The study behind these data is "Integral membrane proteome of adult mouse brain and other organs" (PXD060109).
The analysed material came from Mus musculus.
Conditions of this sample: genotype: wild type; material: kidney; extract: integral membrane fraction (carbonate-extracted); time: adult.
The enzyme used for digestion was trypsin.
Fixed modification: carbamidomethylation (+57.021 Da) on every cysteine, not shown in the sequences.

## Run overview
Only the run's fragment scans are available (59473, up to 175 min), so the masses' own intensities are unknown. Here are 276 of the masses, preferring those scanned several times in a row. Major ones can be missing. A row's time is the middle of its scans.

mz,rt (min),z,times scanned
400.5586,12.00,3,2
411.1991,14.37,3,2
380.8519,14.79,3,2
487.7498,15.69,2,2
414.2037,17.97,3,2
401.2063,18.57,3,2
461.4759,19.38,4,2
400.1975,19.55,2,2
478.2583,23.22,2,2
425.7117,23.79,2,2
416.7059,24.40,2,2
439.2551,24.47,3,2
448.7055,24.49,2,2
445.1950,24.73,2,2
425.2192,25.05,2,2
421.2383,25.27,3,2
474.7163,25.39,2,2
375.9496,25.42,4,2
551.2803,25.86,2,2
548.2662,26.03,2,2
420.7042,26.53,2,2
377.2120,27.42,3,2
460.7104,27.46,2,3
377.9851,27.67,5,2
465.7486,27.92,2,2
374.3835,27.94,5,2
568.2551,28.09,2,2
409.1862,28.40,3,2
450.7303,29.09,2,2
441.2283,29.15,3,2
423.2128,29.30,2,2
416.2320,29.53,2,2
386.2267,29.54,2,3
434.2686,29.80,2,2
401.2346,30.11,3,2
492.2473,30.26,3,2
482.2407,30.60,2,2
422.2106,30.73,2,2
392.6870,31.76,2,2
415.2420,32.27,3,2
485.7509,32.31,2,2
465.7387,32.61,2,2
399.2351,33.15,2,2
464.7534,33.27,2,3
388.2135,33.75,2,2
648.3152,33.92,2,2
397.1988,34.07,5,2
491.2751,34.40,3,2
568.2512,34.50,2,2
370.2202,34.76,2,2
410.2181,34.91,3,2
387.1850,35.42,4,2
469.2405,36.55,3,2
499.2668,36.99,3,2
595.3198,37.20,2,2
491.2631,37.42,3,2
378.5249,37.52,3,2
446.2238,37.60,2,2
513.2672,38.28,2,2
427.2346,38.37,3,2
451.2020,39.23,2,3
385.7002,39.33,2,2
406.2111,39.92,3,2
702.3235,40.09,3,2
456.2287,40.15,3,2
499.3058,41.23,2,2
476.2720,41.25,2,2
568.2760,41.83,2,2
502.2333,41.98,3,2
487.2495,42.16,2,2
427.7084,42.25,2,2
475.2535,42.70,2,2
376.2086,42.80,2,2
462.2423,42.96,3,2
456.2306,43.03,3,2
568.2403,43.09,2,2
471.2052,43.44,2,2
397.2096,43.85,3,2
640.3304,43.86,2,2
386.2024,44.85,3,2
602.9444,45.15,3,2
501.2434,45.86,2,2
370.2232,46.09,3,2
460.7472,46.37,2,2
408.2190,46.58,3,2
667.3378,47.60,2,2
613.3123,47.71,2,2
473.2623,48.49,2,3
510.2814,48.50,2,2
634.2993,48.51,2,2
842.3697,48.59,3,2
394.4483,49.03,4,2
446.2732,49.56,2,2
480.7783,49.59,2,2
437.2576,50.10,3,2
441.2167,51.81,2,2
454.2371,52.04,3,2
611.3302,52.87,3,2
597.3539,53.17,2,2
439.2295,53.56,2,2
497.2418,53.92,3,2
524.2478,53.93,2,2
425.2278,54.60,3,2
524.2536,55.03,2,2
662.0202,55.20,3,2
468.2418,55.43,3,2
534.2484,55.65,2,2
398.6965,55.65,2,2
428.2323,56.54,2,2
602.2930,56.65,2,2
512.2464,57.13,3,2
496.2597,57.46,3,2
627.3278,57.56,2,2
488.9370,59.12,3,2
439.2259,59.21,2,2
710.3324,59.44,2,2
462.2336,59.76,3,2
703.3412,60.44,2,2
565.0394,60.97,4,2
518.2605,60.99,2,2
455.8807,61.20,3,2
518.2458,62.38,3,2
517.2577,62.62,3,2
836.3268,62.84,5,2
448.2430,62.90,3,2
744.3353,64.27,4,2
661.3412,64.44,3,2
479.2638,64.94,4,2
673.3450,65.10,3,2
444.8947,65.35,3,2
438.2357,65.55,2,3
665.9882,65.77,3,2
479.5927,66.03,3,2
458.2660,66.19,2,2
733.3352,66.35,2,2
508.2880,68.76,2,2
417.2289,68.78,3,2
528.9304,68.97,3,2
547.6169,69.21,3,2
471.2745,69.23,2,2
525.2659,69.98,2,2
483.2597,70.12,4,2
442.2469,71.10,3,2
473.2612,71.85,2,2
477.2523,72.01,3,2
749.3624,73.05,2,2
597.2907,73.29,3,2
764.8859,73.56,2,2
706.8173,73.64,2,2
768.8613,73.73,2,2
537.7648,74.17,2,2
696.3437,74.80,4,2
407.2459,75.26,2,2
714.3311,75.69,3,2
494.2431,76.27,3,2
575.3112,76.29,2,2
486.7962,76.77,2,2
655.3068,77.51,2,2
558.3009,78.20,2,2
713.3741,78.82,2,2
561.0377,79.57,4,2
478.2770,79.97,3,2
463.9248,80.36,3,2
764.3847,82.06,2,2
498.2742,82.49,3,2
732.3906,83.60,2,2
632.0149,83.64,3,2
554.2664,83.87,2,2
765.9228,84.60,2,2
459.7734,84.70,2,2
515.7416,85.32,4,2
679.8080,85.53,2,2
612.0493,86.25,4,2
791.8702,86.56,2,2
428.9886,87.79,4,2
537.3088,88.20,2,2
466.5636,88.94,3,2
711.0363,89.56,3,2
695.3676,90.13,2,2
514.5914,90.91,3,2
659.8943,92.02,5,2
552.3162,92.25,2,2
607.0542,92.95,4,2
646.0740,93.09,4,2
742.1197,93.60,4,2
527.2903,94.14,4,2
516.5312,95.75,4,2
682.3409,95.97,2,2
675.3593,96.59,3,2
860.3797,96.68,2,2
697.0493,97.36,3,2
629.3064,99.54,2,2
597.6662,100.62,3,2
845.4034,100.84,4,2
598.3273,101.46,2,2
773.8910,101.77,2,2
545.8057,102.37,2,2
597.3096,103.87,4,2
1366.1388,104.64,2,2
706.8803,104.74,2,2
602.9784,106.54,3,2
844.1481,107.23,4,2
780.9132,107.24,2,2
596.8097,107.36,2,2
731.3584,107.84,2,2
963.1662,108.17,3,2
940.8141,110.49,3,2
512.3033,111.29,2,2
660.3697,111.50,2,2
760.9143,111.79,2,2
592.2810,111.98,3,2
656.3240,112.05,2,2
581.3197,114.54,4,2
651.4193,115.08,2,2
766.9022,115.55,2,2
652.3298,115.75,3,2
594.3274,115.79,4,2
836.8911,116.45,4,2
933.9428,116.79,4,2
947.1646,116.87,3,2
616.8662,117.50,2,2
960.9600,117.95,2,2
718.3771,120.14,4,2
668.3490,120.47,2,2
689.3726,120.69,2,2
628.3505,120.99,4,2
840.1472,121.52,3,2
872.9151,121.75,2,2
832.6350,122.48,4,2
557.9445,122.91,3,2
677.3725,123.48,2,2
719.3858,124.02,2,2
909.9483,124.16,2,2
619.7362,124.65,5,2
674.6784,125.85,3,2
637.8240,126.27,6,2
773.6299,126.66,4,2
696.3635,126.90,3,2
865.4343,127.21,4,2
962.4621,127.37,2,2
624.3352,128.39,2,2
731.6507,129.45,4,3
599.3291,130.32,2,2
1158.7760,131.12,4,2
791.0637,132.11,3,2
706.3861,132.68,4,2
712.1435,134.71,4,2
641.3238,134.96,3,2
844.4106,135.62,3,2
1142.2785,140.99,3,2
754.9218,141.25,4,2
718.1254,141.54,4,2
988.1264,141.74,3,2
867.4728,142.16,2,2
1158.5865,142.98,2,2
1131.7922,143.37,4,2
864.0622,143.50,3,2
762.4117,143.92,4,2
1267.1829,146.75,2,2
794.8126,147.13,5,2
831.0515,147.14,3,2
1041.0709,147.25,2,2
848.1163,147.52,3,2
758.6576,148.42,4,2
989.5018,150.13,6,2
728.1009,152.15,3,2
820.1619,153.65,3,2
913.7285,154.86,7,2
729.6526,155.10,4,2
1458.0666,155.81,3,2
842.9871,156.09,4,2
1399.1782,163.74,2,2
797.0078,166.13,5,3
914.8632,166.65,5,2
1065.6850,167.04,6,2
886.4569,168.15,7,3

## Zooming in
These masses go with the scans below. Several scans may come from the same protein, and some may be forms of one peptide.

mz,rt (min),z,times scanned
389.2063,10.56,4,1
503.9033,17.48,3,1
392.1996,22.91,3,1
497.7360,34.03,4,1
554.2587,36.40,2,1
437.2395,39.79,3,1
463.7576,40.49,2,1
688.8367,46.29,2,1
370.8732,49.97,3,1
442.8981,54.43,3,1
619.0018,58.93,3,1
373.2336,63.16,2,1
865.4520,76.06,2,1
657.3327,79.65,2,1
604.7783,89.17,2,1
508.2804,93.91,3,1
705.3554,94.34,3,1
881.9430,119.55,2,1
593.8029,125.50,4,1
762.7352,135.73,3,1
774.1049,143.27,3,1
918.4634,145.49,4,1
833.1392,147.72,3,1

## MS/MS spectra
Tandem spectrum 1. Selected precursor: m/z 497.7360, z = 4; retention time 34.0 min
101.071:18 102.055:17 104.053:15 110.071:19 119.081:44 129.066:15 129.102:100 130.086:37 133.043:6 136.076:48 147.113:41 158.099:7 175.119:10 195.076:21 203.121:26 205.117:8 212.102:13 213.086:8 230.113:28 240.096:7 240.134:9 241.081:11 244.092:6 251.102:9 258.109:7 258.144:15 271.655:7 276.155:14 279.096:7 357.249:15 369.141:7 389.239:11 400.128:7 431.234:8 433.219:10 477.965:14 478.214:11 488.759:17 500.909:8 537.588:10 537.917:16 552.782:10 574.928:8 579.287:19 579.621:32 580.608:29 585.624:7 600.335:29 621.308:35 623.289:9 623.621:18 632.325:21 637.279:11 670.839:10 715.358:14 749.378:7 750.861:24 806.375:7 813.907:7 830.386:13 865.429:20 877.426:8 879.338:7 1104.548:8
Top hit: no confident match

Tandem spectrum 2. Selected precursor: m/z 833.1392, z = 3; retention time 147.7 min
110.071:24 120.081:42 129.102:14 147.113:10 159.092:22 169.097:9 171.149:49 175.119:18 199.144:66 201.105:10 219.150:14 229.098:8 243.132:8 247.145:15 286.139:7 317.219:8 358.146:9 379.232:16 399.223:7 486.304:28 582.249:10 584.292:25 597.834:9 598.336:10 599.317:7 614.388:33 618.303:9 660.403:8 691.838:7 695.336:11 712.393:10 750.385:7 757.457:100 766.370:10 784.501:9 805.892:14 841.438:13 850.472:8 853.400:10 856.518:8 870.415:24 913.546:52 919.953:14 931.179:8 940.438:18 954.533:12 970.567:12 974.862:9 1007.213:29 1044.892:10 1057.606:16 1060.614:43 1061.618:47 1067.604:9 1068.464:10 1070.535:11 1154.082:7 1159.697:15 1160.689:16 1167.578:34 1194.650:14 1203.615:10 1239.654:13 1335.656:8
Top hit: NKDQLLELIGDVVFGVPSVIVSR [0.99]
Fragment ions: y7 (757.457); y9 (913.546); y20-H2O^2+ (1061.618); y10 (1060.614); imm. F (120.081); y1 (175.119); y7^2+ (379.232); y11 (1159.697); b11 (1239.654); b7 (841.438); b8 (954.533); b6 (712.393); b9 (1067.604); y8 (856.518); y6 (660.403); b5 (599.317); int. IGD (286.139); int. LIGD (399.223)
Likely interfering peptide: VFIEDVSKEFVEEFIWPAVQSSALYEDR, 4+, precursor 833.91. Ions: b2 (247.145); y4 (582.249); y5 (695.336); y6 (766.370); y7 (853.400); y8 (940.438); y12 (1335.656)

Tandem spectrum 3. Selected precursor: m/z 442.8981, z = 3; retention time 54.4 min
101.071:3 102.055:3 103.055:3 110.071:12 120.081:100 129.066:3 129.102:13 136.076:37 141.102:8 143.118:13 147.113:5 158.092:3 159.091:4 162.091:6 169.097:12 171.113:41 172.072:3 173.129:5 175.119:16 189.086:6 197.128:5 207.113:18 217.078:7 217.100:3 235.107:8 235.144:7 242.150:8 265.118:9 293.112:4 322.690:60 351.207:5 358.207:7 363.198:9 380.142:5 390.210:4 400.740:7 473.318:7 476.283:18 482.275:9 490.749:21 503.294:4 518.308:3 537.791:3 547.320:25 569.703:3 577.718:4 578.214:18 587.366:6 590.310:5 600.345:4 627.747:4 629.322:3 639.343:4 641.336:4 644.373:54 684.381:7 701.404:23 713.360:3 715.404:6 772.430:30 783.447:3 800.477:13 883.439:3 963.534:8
Top hit: FSEYVNNGLKR [0.99]
Fragment ions: imm. F (120.081); imm. Y (136.076); y6 (701.404); a2 (207.113); y1 (175.119); y7 (800.477); y8^2+ (482.275); y8 (963.534); b2 (235.107); y7^2+ (400.740); y6-NH3 (684.381); y4 (473.318); y5 (587.366); y10^2+ (590.310); y6^2+ (351.207); imm. E (102.055); y7-NH3 (783.447); y9-H2O^2+ (537.791); b2-H2O (217.100); y1-NH3 (158.092)
Likely interfering peptide: LGAPALTSR, 2+, precursor 443.26. Ions: b2 (171.113); b3 (242.150); y3 (363.198); y4 (476.283); y5 (547.320); y6 (644.373); y8 (772.430)

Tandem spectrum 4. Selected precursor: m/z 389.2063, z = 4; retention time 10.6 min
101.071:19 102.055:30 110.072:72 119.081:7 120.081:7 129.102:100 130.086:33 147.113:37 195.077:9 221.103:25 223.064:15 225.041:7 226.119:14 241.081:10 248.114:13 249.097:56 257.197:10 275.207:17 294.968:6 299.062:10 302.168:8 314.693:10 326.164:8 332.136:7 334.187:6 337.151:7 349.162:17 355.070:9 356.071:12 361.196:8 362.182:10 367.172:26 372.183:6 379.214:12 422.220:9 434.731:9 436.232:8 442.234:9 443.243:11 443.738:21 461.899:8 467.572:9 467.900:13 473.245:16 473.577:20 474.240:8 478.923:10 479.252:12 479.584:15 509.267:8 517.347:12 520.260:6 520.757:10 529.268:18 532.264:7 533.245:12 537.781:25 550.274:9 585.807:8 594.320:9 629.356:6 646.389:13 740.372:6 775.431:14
Top hit: TQHIGNQEENKKK [0.99]
Fragment ions: y1-H2O (129.102); imm. H (110.072); y1 (147.113); y1-NH3 (130.086); imm. E (102.055); b3 (367.172); y9^2+ (537.781); y7-NH3^2+ (443.738); imm. Q (101.071); y9-NH3^2+ (529.268); b3-H2O (349.162); y2 (275.207); y6 (775.431); y5 (646.389); y4 (517.347); y6-H2O^2+ (379.214); y7-H2O^2+ (443.243); y5-H2O^2+ (314.693); y2-H2O (257.197); y11^3+ (442.234); y10^2+ (594.320); y10-NH3^2+ (585.807); b6^2+ (326.164); int. QHIG (436.232); y8^2+ (509.267); y5-NH3 (629.356)

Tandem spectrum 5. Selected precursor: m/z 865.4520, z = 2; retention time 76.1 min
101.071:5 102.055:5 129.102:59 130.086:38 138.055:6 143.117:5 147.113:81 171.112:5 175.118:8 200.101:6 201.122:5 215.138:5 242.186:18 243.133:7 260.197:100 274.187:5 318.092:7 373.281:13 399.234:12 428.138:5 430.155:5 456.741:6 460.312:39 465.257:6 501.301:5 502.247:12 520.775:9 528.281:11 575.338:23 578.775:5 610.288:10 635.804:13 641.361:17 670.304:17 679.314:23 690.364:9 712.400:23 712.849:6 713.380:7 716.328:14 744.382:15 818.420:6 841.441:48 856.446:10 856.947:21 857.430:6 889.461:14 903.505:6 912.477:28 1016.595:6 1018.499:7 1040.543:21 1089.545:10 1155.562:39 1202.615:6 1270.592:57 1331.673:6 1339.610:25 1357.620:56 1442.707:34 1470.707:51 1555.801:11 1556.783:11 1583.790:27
Top hit: IERELAEAQDDSILK [0.99]
Fragment ions: y2 (260.197); y1 (147.113); y1-H2O (129.102); b11 (1270.592); b12 (1357.620); b13 (1470.707); b7 (841.441); b10 (1155.562); y4 (460.312); y1-NH3 (130.086); a13 (1442.707); b8 (912.477); b14 (1583.790); b12-H2O (1339.610); b6 (712.400); y5 (575.338); b12^2+ (679.314); prec-NH3^2+ (856.947); b9 (1040.543); y2-H2O (242.186); b5 (641.361); b12-H2O^2+ (670.304); y13^2+ (744.382); y8 (889.461); b11^2+ (635.804); y3 (373.281); b3 (399.234); b4 (528.281); a14 (1555.801); prec-H2O^2+ (856.446); y10 (1089.545); b9^2+ (520.775); y6 (690.364); b2 (243.133); y9 (1018.499); int. DDS (318.092); y7 (818.420); y12 (1331.673); int. AQ (200.101); b8^2+ (456.741); y11 (1202.615); int. AQDD (430.155); int. SI (201.122); imm. Q (101.071); a2 (215.138); imm. E (102.055)

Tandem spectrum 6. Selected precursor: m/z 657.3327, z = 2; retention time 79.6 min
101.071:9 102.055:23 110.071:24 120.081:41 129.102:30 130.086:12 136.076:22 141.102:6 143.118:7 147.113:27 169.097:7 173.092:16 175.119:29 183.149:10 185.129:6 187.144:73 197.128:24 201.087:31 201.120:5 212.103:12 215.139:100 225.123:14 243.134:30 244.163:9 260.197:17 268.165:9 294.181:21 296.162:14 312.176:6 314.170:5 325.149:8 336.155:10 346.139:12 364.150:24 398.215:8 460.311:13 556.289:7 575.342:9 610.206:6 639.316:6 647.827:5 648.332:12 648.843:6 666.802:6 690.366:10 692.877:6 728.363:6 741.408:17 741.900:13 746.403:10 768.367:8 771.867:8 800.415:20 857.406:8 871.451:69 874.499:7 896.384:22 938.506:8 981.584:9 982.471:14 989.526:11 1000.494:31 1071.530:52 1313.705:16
Against scan 5, the neutral mass is about 416.24 Da lighter. The peaks in common include that scan's y1, y2, y4 and y5.
Top hit: ELAEAQD(-h2o)DSILK [0.50]; alternatively anything else [0.50]
Fragment ions: a2 (215.139); y8 (871.451); y10 (1071.530); y9 (1000.494); int. AE (201.087); y1-H2O (129.102); b2 (243.134); y1 (147.113); a1 (102.055); y7 (800.415); y2 (260.197); int. AE-CO (173.092); b3-H2O (296.162); b2-H2O (225.123); y4 (460.311); y1-NH3 (130.086); prec-H2O^2+ (648.332); imm. Q (101.071); y5 (575.342); int. LA (185.129); b3 (314.170)

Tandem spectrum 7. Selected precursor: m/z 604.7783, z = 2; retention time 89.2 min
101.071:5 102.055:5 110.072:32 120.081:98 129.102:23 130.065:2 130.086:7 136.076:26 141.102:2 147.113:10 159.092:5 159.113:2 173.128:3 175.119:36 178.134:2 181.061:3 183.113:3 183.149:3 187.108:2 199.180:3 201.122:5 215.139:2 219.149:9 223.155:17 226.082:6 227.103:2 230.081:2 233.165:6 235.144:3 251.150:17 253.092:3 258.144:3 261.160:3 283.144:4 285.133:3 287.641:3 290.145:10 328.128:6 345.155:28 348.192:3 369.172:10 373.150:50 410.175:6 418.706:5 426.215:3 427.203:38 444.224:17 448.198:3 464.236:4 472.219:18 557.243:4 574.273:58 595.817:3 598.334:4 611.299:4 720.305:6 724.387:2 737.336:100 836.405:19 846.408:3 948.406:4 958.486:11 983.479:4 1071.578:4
Top hit: unidentified

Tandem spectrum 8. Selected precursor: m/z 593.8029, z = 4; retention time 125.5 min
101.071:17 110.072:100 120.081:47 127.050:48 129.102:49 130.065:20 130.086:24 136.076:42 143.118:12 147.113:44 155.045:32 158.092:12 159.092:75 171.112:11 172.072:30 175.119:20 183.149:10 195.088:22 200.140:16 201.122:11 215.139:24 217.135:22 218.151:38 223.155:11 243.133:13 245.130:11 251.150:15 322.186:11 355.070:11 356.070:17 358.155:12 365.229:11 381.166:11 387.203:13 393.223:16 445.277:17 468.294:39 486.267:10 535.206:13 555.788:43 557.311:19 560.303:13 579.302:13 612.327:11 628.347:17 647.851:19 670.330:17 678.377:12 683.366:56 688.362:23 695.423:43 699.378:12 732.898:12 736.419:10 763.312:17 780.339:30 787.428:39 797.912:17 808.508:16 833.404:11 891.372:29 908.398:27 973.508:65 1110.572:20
Top hit: GNWGHLDQVAALHWVQDNIAK [0.99]
Fragment ions: imm. H (110.072); imm. W (159.092); y8 (973.508); y12^2+ (683.366); y1-H2O (129.102); y1 (147.113); y9^2+ (555.788); y7 (787.428); y2 (218.151); b2-NH3 (155.045); b7 (780.339); b2 (172.072); b8-NH3 (891.372); b8 (908.398); y1-NH3 (130.086); y6 (688.362); int. GH (195.088); y9 (1110.572); y11^2+ (647.851); y4 (445.277); imm. Q (101.071); b7-NH3 (763.312); int. AALH (393.223); y2-H2O (200.140); int. HL (251.150); b5-NH3 (535.206); y5 (560.303); b3 (358.155); int. VA-CO (143.118); y13^2+ (732.898); int. WGH (381.166); int. HL-CO (223.155); y10^2+ (612.327); y2-NH3 (201.122); int. VA (171.112); int. ALH (322.186)

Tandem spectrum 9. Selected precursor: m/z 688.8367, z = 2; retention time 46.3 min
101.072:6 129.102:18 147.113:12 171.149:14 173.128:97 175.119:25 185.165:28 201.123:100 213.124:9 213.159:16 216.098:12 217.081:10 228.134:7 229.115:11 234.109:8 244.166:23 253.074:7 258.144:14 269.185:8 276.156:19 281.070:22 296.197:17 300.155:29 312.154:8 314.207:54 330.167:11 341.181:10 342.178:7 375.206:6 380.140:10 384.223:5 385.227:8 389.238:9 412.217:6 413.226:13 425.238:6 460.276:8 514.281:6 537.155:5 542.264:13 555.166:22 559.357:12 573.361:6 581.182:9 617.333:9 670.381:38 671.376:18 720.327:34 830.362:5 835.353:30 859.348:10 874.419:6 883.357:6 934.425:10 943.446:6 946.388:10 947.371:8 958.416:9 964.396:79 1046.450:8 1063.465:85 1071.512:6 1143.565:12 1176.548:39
Top hit: SIIVEDNRSEQS [0.99]
Fragment ions: b2 (201.123); a2 (173.128); y9 (1063.465); y8 (964.396); b3 (314.207); y10 (1176.548); y6 (720.327); y7 (835.353); int. IV-CO (185.165); b3-H2O (296.197); int. IV (213.159); y2-H2O (216.098); b10 (1143.565); y8-H2O (946.388); y2-NH3 (217.081); y8-NH3 (947.371); y2 (234.109); imm. Q (101.072)

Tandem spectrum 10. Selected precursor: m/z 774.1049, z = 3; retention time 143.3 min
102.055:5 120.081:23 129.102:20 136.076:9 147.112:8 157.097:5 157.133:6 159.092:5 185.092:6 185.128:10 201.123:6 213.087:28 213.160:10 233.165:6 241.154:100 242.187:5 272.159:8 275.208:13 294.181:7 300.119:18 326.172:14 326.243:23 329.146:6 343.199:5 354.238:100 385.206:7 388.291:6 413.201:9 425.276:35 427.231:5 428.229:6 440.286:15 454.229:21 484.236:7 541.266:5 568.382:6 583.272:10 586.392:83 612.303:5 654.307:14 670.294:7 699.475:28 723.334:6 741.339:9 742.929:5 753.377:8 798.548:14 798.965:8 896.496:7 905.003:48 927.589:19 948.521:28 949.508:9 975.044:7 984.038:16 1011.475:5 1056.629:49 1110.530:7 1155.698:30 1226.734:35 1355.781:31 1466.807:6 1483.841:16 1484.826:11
Top hit: unidentified

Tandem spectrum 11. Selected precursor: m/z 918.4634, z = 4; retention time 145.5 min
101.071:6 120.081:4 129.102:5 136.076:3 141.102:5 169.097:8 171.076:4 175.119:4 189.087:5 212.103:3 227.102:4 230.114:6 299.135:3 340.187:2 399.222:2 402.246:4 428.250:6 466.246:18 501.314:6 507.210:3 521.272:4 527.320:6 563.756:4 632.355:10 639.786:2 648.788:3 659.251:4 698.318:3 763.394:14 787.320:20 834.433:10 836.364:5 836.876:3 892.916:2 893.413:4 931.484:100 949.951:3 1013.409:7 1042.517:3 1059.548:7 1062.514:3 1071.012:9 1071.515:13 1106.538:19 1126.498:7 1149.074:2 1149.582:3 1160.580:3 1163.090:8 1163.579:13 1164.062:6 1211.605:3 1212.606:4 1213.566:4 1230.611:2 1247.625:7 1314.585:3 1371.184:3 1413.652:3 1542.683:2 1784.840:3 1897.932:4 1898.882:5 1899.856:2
Top hit: ERDEEQPELSTVEELIKDAIVSTQPAMMVNLR [0.99]
Fragment ions: y8 (931.484); b6 (787.320); b19^2+ (1106.538); y8^2+ (466.246); y6 (763.394); b18^2+ iso1 (1071.515); y5 (632.355); y7 (834.433); b18^2+ (1071.012); b20^2+ (1163.090); int. PA (169.097); y9 (1059.548); b8 (1013.409); y11 (1247.625); b9 (1126.498); imm. Q (101.071); y4 (501.314); int. TQ (230.114); int. IKDA (428.250); int. ST (189.087); b14^2+ (836.364); int. PA-CO (141.102); b16 (1897.932); int. ST-H2O (171.076); b9^2+ (563.756); b21^2+ (1212.606); y1 (175.119); int. PE (227.102); b5 (659.251); y3 (402.246); b15^2+ iso1 (893.413); b12 (1413.652); b8^2+ (507.210); b12-H2O^2+ (698.318); y9-NH3 (1042.517); y10 (1160.580); b18-NH3^2+ (1062.514); b15 (1784.840); b11-H2O^2+ (648.788); b11 (1314.585); int. TQ-H2O (212.103); b15^2+ (892.916); b13 (1542.683); int. PEL (340.187); int. DAIV (399.222); y11-NH3 (1230.611)

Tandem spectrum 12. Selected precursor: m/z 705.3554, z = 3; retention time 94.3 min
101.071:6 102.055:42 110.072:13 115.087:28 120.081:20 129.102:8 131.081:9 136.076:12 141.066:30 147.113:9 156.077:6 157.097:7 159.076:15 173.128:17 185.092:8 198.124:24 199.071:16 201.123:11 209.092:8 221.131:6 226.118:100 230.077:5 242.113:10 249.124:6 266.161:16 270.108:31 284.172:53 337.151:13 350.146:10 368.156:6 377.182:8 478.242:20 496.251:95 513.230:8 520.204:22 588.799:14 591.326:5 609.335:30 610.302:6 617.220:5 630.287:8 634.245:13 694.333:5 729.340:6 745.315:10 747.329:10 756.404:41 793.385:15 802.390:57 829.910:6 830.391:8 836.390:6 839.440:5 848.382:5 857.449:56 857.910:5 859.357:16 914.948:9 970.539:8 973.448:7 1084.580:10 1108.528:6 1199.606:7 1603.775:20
Top hit: SLSPAATVTAELHYEQGSPR [0.90]
Fragment ions: imm. E (102.055); a2 (173.128); imm. H (110.072); imm. Y (136.076); b2 (201.123); y8 (973.448); imm. Q (101.071); y7 (836.390); y15^2+ (829.910); y12^2+ (694.333)
Likely interfering peptide: ASEPQPSGYDNLTFLPDHK, 3+, precursor 706.01. Ions: y1 (147.113); b2 (159.076); y2 (284.172); y4 (496.251); b5 (513.230); y5 (609.335); y6 (756.404); y7 (857.449); y8 (970.539); y9 (1084.580); y10 (1199.606); y14 (1603.775)

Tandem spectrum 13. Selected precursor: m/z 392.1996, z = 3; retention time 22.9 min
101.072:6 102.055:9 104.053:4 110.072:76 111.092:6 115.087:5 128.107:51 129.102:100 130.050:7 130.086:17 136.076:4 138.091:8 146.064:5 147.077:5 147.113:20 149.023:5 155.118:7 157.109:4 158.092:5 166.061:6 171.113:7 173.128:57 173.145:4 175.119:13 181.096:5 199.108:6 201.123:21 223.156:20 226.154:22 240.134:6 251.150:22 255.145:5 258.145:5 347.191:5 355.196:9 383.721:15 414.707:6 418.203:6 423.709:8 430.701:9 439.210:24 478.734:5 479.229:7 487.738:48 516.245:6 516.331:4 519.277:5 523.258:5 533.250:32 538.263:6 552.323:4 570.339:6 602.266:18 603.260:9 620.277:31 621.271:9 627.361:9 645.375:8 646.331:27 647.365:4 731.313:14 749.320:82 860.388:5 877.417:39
Top hit: VTPKEW(ox)RDQ [0.90]
Fragment ions: y5 (749.320); a2 (173.128); y7^2+ (487.738); y6 (877.417); y4 (620.277); y6^2+ (439.210); b2 (201.123); y4-H2O (602.266); y5-H2O (731.313); y6-NH3^2+ (430.701); imm. E (102.055); int. PKE (355.196); y7-NH3^2+ (479.229); y1-NH3 (130.050); y8^2+ (538.263); y3 (418.203); imm. Q (101.072); y1 (147.077); y7-H2O^2+ (478.734); y6-NH3 (860.388)

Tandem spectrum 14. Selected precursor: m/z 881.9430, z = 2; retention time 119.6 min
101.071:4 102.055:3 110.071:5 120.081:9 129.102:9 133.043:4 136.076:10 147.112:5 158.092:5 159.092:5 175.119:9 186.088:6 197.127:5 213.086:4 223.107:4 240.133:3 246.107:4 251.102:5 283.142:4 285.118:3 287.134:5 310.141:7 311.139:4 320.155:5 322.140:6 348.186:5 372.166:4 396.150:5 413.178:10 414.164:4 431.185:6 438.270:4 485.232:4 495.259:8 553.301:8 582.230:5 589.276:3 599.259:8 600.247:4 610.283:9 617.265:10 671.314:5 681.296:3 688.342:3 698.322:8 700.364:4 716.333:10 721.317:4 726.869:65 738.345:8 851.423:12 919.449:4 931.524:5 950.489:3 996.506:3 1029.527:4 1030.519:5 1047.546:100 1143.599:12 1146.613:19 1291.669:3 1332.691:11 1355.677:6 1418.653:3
Top hit: SGTGQWVPVLQDFSNK [0.99]
Fragment ions: y9 (1047.546); y10 (1146.613); y7 (851.423); y11 (1332.691); b6 (617.265); b7 (716.333); b5-H2O (413.178); imm. F (120.081); y5 (610.283); y1-H2O (129.102); y6 (738.345); b6-H2O (599.259); y4 (495.259); b7-H2O (698.322); int. GQ (186.088); b5 (431.185); y9-NH3 (1030.519); imm. W (159.092); int. GQ-CO (158.092); int. VP (197.127); y1 (147.112); int. TGQ (287.134); y3 (348.186); imm. Q (101.071); y6-NH3 (721.317); int. GQW (372.166); int. PVLQ (438.270); b3 (246.107); int. PVLQDF (700.364); y9-H2O (1029.527); b5-NH3 (414.164); a7 (688.342); y8 (950.489); b4-H2O (285.118)

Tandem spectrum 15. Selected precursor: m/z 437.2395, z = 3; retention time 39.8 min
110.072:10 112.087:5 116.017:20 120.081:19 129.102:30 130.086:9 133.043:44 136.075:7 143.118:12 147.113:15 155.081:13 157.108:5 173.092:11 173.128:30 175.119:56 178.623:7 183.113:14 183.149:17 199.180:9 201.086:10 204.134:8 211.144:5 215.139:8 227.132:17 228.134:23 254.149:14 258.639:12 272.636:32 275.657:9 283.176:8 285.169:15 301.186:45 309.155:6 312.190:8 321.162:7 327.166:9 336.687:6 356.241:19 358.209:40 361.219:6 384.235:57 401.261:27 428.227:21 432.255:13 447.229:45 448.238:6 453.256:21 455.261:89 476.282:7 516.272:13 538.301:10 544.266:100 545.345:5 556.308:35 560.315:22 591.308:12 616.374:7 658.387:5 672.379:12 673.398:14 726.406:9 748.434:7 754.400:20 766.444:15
Top hit: RQVCPLTPGPGK [0.99]
Fragment ions: b4 (544.266); y5 (455.261); b3 (384.235); y3 (301.186); imm. C(cam) (133.043); y4 (358.209); y6 (556.308); b4^2+ (272.636); y1-H2O (129.102); y5^2+ (228.134); b7^2+ (428.227); b6 (754.400); a3 (356.241); int. PL-CO (183.149); y1 (147.113); y8 (766.444); b2 (285.169); int. PG (155.081); a4 (516.272); y6-H2O (538.301); y1-NH3 (130.086); a6 (726.406); int. PLT (312.190); y3-H2O (283.176); int. LT (215.139); y2 (204.134); b5^2+ (321.162); y8-H2O (748.434); int. PGPG (309.155); imm. R-NH3 (112.087); int. PL (211.144)

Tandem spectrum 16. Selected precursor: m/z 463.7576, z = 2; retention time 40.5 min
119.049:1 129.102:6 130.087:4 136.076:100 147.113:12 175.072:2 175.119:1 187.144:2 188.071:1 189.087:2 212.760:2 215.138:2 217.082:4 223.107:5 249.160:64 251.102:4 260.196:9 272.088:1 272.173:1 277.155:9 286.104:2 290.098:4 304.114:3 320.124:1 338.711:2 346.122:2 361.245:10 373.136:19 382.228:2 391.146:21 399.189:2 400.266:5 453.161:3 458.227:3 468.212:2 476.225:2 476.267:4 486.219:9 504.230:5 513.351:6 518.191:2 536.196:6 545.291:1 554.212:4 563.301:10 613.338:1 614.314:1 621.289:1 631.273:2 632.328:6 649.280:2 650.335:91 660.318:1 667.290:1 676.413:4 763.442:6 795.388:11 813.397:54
Top hit: YSYLKPR [0.99]
Fragment ions: imm. Y (136.076); y6 (763.442); y4 (513.351); a2 (223.107); y3 (400.266); y5 (676.413); b2 (251.102); y5^2+ (338.711); y6^2+ (382.228); y2 (272.173); y1 (175.119)
Likely interfering peptide: IYSSDTIK, 2+, precursor 463.75. Ions: y1 (147.113); y2 (260.196); b2 (277.155); y3 (361.245); y5 (563.301); y6 (650.335); b6 (667.290); y7 (813.397)

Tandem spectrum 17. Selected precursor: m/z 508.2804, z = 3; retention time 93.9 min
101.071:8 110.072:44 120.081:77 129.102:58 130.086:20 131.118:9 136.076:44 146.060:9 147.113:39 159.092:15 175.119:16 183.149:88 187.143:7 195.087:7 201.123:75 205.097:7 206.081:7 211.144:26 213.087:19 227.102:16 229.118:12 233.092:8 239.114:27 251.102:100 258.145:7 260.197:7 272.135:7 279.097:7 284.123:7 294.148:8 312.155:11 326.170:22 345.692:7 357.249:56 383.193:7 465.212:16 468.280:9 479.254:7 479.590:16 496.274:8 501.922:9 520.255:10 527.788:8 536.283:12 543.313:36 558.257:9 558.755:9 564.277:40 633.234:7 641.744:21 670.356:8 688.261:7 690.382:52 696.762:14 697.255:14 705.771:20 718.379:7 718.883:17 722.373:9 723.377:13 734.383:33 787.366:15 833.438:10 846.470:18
Top hit: THPEVIGVFGEPLK [0.99]
Fragment ions: imm. F (120.081); y1-H2O (129.102); y3 (357.249); y6 (690.382); imm. H (110.072); b5 (564.277); y1 (147.113); y5 (543.313); b7 (734.383); b2 (239.114); int. PEV (326.170); y1-NH3 (130.086); y8 (846.470); b4 (465.212); a5 (536.283); y4-H2O (468.280); int. PEVIG (496.274); y6^2+ (345.692); int. GEP (284.123); y2 (260.197)

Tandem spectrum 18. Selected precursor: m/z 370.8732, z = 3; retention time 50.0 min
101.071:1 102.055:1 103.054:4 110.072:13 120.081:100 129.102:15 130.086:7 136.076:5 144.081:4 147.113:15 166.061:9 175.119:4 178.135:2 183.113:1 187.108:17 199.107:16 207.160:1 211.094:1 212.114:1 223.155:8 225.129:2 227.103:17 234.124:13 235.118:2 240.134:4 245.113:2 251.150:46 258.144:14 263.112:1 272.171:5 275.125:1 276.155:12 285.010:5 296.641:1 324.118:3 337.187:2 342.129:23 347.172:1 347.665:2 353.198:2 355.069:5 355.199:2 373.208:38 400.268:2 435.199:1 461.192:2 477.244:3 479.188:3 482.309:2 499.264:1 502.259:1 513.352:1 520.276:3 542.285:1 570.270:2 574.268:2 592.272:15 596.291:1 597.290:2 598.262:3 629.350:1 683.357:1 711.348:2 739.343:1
Top hit: (fo)-RYSYLKPR [0.20]; alternatively RYS(fo)YLKPR [0.10]; alternatively anything else [0.70]
Localization is not certain.
Fragment ions, taking the likeliest candidate: imm. Y (136.076); y2 (272.171); y1 (175.119); b4 (598.262); b5-NH3^2+ (347.665); y3 (400.268); a4 (570.270); b5 (711.348); b3 (435.199); y4 (513.352); b5-H2O^2+ (347.172); a5 (683.357)

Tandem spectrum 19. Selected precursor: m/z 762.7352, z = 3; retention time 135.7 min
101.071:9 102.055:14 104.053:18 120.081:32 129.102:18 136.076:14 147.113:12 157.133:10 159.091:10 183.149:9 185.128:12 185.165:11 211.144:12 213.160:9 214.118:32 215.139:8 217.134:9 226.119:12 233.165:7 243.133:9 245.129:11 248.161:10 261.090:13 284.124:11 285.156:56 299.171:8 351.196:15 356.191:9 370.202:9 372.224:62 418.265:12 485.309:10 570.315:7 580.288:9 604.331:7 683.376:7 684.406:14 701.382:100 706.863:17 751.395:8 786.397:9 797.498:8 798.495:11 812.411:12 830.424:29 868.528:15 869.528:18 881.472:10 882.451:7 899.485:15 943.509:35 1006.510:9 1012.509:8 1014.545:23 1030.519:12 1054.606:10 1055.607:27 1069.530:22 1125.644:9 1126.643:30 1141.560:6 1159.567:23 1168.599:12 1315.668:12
Top hit: VLQTQDTLMELALEPADSLAK [0.99]
Fragment ions: y7 (701.382); y9 (943.509); y8 (830.424); b10 (1159.567); y10 (1014.545); y1-H2O (129.102); imm. M (104.053); b8 (899.485); y7^2+ (351.196); imm. E (102.055); b9 (1030.519); y8-H2O (812.411); y1 (147.113); y4 (418.265); a2 (185.165); int. PAD (284.124); b8-H2O (881.472); b2 (213.160); imm. Q (101.071); b7 (786.397); b9-H2O (1012.509); b8-NH3 (882.451); y7-H2O (683.376); y6 (604.331); b10-H2O (1141.560)
Likely interfering peptide: VNAIAWALAQIPQK, 2+, precursor 761.94. Ions: b2 (214.118); b3 (285.156); y3 (372.224); y4 (485.309); y6 (684.406); y8 (868.528); y9 (1054.606); y10 (1125.644)

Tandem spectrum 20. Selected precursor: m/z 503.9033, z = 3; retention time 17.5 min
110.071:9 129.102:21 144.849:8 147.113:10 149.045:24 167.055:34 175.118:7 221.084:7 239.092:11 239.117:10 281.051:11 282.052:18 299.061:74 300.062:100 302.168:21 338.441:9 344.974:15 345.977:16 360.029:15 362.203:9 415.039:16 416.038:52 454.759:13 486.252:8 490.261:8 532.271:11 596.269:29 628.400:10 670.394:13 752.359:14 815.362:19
Top hit: NQREETGVSM(ox)SQK [0.90]
Fragment ions: y5 (596.269); y1-H2O (129.102); b7 (815.362); y7 (752.359); y5-CH4SO (532.271); y1 (147.113); y3 (362.203)

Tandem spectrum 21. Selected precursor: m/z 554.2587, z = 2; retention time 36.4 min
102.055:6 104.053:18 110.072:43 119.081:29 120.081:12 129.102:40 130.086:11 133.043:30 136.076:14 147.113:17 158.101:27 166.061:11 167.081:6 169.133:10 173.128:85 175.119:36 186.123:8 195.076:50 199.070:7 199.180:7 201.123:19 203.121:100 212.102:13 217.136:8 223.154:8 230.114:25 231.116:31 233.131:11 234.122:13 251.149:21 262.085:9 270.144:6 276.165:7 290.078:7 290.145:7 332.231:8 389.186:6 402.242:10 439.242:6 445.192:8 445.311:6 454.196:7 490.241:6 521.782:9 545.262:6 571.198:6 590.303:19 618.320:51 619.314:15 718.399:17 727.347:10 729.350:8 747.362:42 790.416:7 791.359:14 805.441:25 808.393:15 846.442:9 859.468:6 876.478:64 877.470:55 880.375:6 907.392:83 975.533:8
Top hit: SLCESEQVR [0.99]
Fragment ions: a2 (173.128); y7 (907.392); y5 (618.320); y6 (747.362); y1 (175.119); imm. C(cam) (133.043); b2 (201.123); y3 (402.242); y7-H2O^2+ (445.192); y6-H2O (729.350); y7^2+ (454.196); imm. E (102.055)

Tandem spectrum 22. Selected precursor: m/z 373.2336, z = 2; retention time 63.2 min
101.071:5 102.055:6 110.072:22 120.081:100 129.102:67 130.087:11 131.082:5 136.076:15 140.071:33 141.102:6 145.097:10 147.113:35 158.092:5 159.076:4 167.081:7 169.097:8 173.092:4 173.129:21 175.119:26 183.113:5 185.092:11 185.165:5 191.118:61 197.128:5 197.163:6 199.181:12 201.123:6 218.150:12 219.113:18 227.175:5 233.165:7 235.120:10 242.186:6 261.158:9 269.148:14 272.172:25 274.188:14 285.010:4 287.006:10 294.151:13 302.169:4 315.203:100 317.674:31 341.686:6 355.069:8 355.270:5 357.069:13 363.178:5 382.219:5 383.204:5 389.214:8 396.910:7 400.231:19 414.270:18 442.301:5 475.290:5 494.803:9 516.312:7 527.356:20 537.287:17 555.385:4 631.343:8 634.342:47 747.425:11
Top hit: AFLPGLK [0.85]; alternatively anything else [0.15]
Fragment ions: imm. F (120.081); y1-H2O (129.102); a2 (191.118); y1 (147.113); y5 (527.356); y4 (414.270); b2 (219.113); y1-NH3 (130.087); y2-H2O (242.186)

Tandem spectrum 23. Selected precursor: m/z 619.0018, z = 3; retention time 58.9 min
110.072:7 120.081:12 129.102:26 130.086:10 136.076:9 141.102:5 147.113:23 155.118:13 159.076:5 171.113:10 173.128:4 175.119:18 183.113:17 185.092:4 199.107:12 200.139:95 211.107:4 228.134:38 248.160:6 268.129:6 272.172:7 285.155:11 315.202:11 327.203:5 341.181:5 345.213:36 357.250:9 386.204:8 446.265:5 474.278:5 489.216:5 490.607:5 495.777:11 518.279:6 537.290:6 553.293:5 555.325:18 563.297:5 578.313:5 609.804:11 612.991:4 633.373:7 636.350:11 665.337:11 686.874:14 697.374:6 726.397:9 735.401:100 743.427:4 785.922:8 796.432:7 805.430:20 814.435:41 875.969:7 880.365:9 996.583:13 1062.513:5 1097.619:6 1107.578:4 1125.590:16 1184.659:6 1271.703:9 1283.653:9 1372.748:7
Top hit: NLGTPTSSTPRPSITPTK [0.99]
Fragment ions: y14^2+ (735.401); a2 (200.139); y16^2+ (814.435); b2 (228.134); y3 (345.213); y1-H2O (129.102); y1 (147.113); y16-H2O^2+ (805.430); y13^2+ (686.874); y9 (996.583); int. TP (199.107); b3 (285.155); y12^2+ (636.350); int. LG (171.113); y1-NH3 (130.086); y7-NH3 (726.397); y12 (1271.703); b4 (386.204); y15^2+ (785.922); y13 (1372.748); y10 (1097.619); b3-NH3 (268.129); y11 (1184.659); y2 (248.160); y4 (446.265); y3-H2O (327.203); int. GT (159.076); b2-NH3 (211.107); int. PS (185.092); prec-H2O^3+ (612.991); y7 (743.427)

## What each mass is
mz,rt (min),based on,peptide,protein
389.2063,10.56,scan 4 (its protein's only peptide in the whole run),TQHIGNQEENKKK,Ptprc (rests on one peptide)
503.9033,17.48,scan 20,NQREETGVSM(ox)SQK,Timm21
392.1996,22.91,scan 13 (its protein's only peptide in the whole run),VTPKEW(ox)RDQ,Cox7b (rests on one peptide)
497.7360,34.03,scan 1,no label,-
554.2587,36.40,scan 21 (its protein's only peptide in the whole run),SLCESEQVR,Synaptic plasticity regulator PANTS (Q3U595) (rests on one peptide)
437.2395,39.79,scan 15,RQVCPLTPGPGK,C2cd2l
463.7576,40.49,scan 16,YSYLKPR,Atp5me
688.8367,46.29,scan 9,SIIVEDNRSEQS,Timm21
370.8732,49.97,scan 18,(fo)-RYSYLKPR (only a guess),"Atp5me, if the peptide is right"
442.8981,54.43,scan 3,FSEYVNNGLKR,Timm21
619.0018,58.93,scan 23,NLGTPTSSTPRPSITPTK,C2cd2l
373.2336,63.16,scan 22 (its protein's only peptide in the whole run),AFLPGLK,B4galnt4 (or a close relative) (rests on one peptide)
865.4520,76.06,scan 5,IERELAEAQDDSILK,Atp5me
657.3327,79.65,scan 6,ELAEAQD(-h2o)DSILK (uncertain),"Atp5me, if the peptide is right"
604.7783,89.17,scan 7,no label,-
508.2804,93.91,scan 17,THPEVIGVFGEPLK,Timm21
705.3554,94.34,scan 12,SLSPAATVTAELHYEQGSPR,C2cd2l
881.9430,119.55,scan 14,SGTGQWVPVLQDFSNK,Itfg1
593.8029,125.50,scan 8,GNWGHLDQVAALHWVQDNIAK,Ces1e
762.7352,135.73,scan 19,VLQTQDTLMELALEPADSLAK,Tmem72
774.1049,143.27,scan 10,no label,-
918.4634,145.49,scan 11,ERDEEQPELSTVEELIKDAIVSTQPAMMVNLR,C2cd2l
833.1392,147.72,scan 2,NKDQLLELIGDVVFGVPSVIVSR,Ces1e

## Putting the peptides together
- Scans 2 and 8: 2 peptides of Carboxylesterase 1E (Ces1e, Q64176). These scans cover residues 188-208 and 412-434 of its 562 residues.
- Scans 3, 9, 17 and 20: 4 peptides of Mitochondrial import inner membrane translocase subunit Tim21 (Timm21, Q8CCM6). These scans cover residues 86-98, 149-162, 178-188 and 233-244 of its 244 residues.
- Scans 5 and 16: 2 peptides of ATP synthase F(0) complex subunit e, mitochondrial (Atp5me, Q06185). These scans cover residues 30-36 and 57-71 of its 71 residues. Scans 6 and 18 may belong here too.
- Scans 11, 12, 15 and 23: 4 peptides of Phospholipid transfer protein C2CD2L (C2cd2l, Q80X80). These scans cover residues 227-258 and 382-431 of its 706 residues.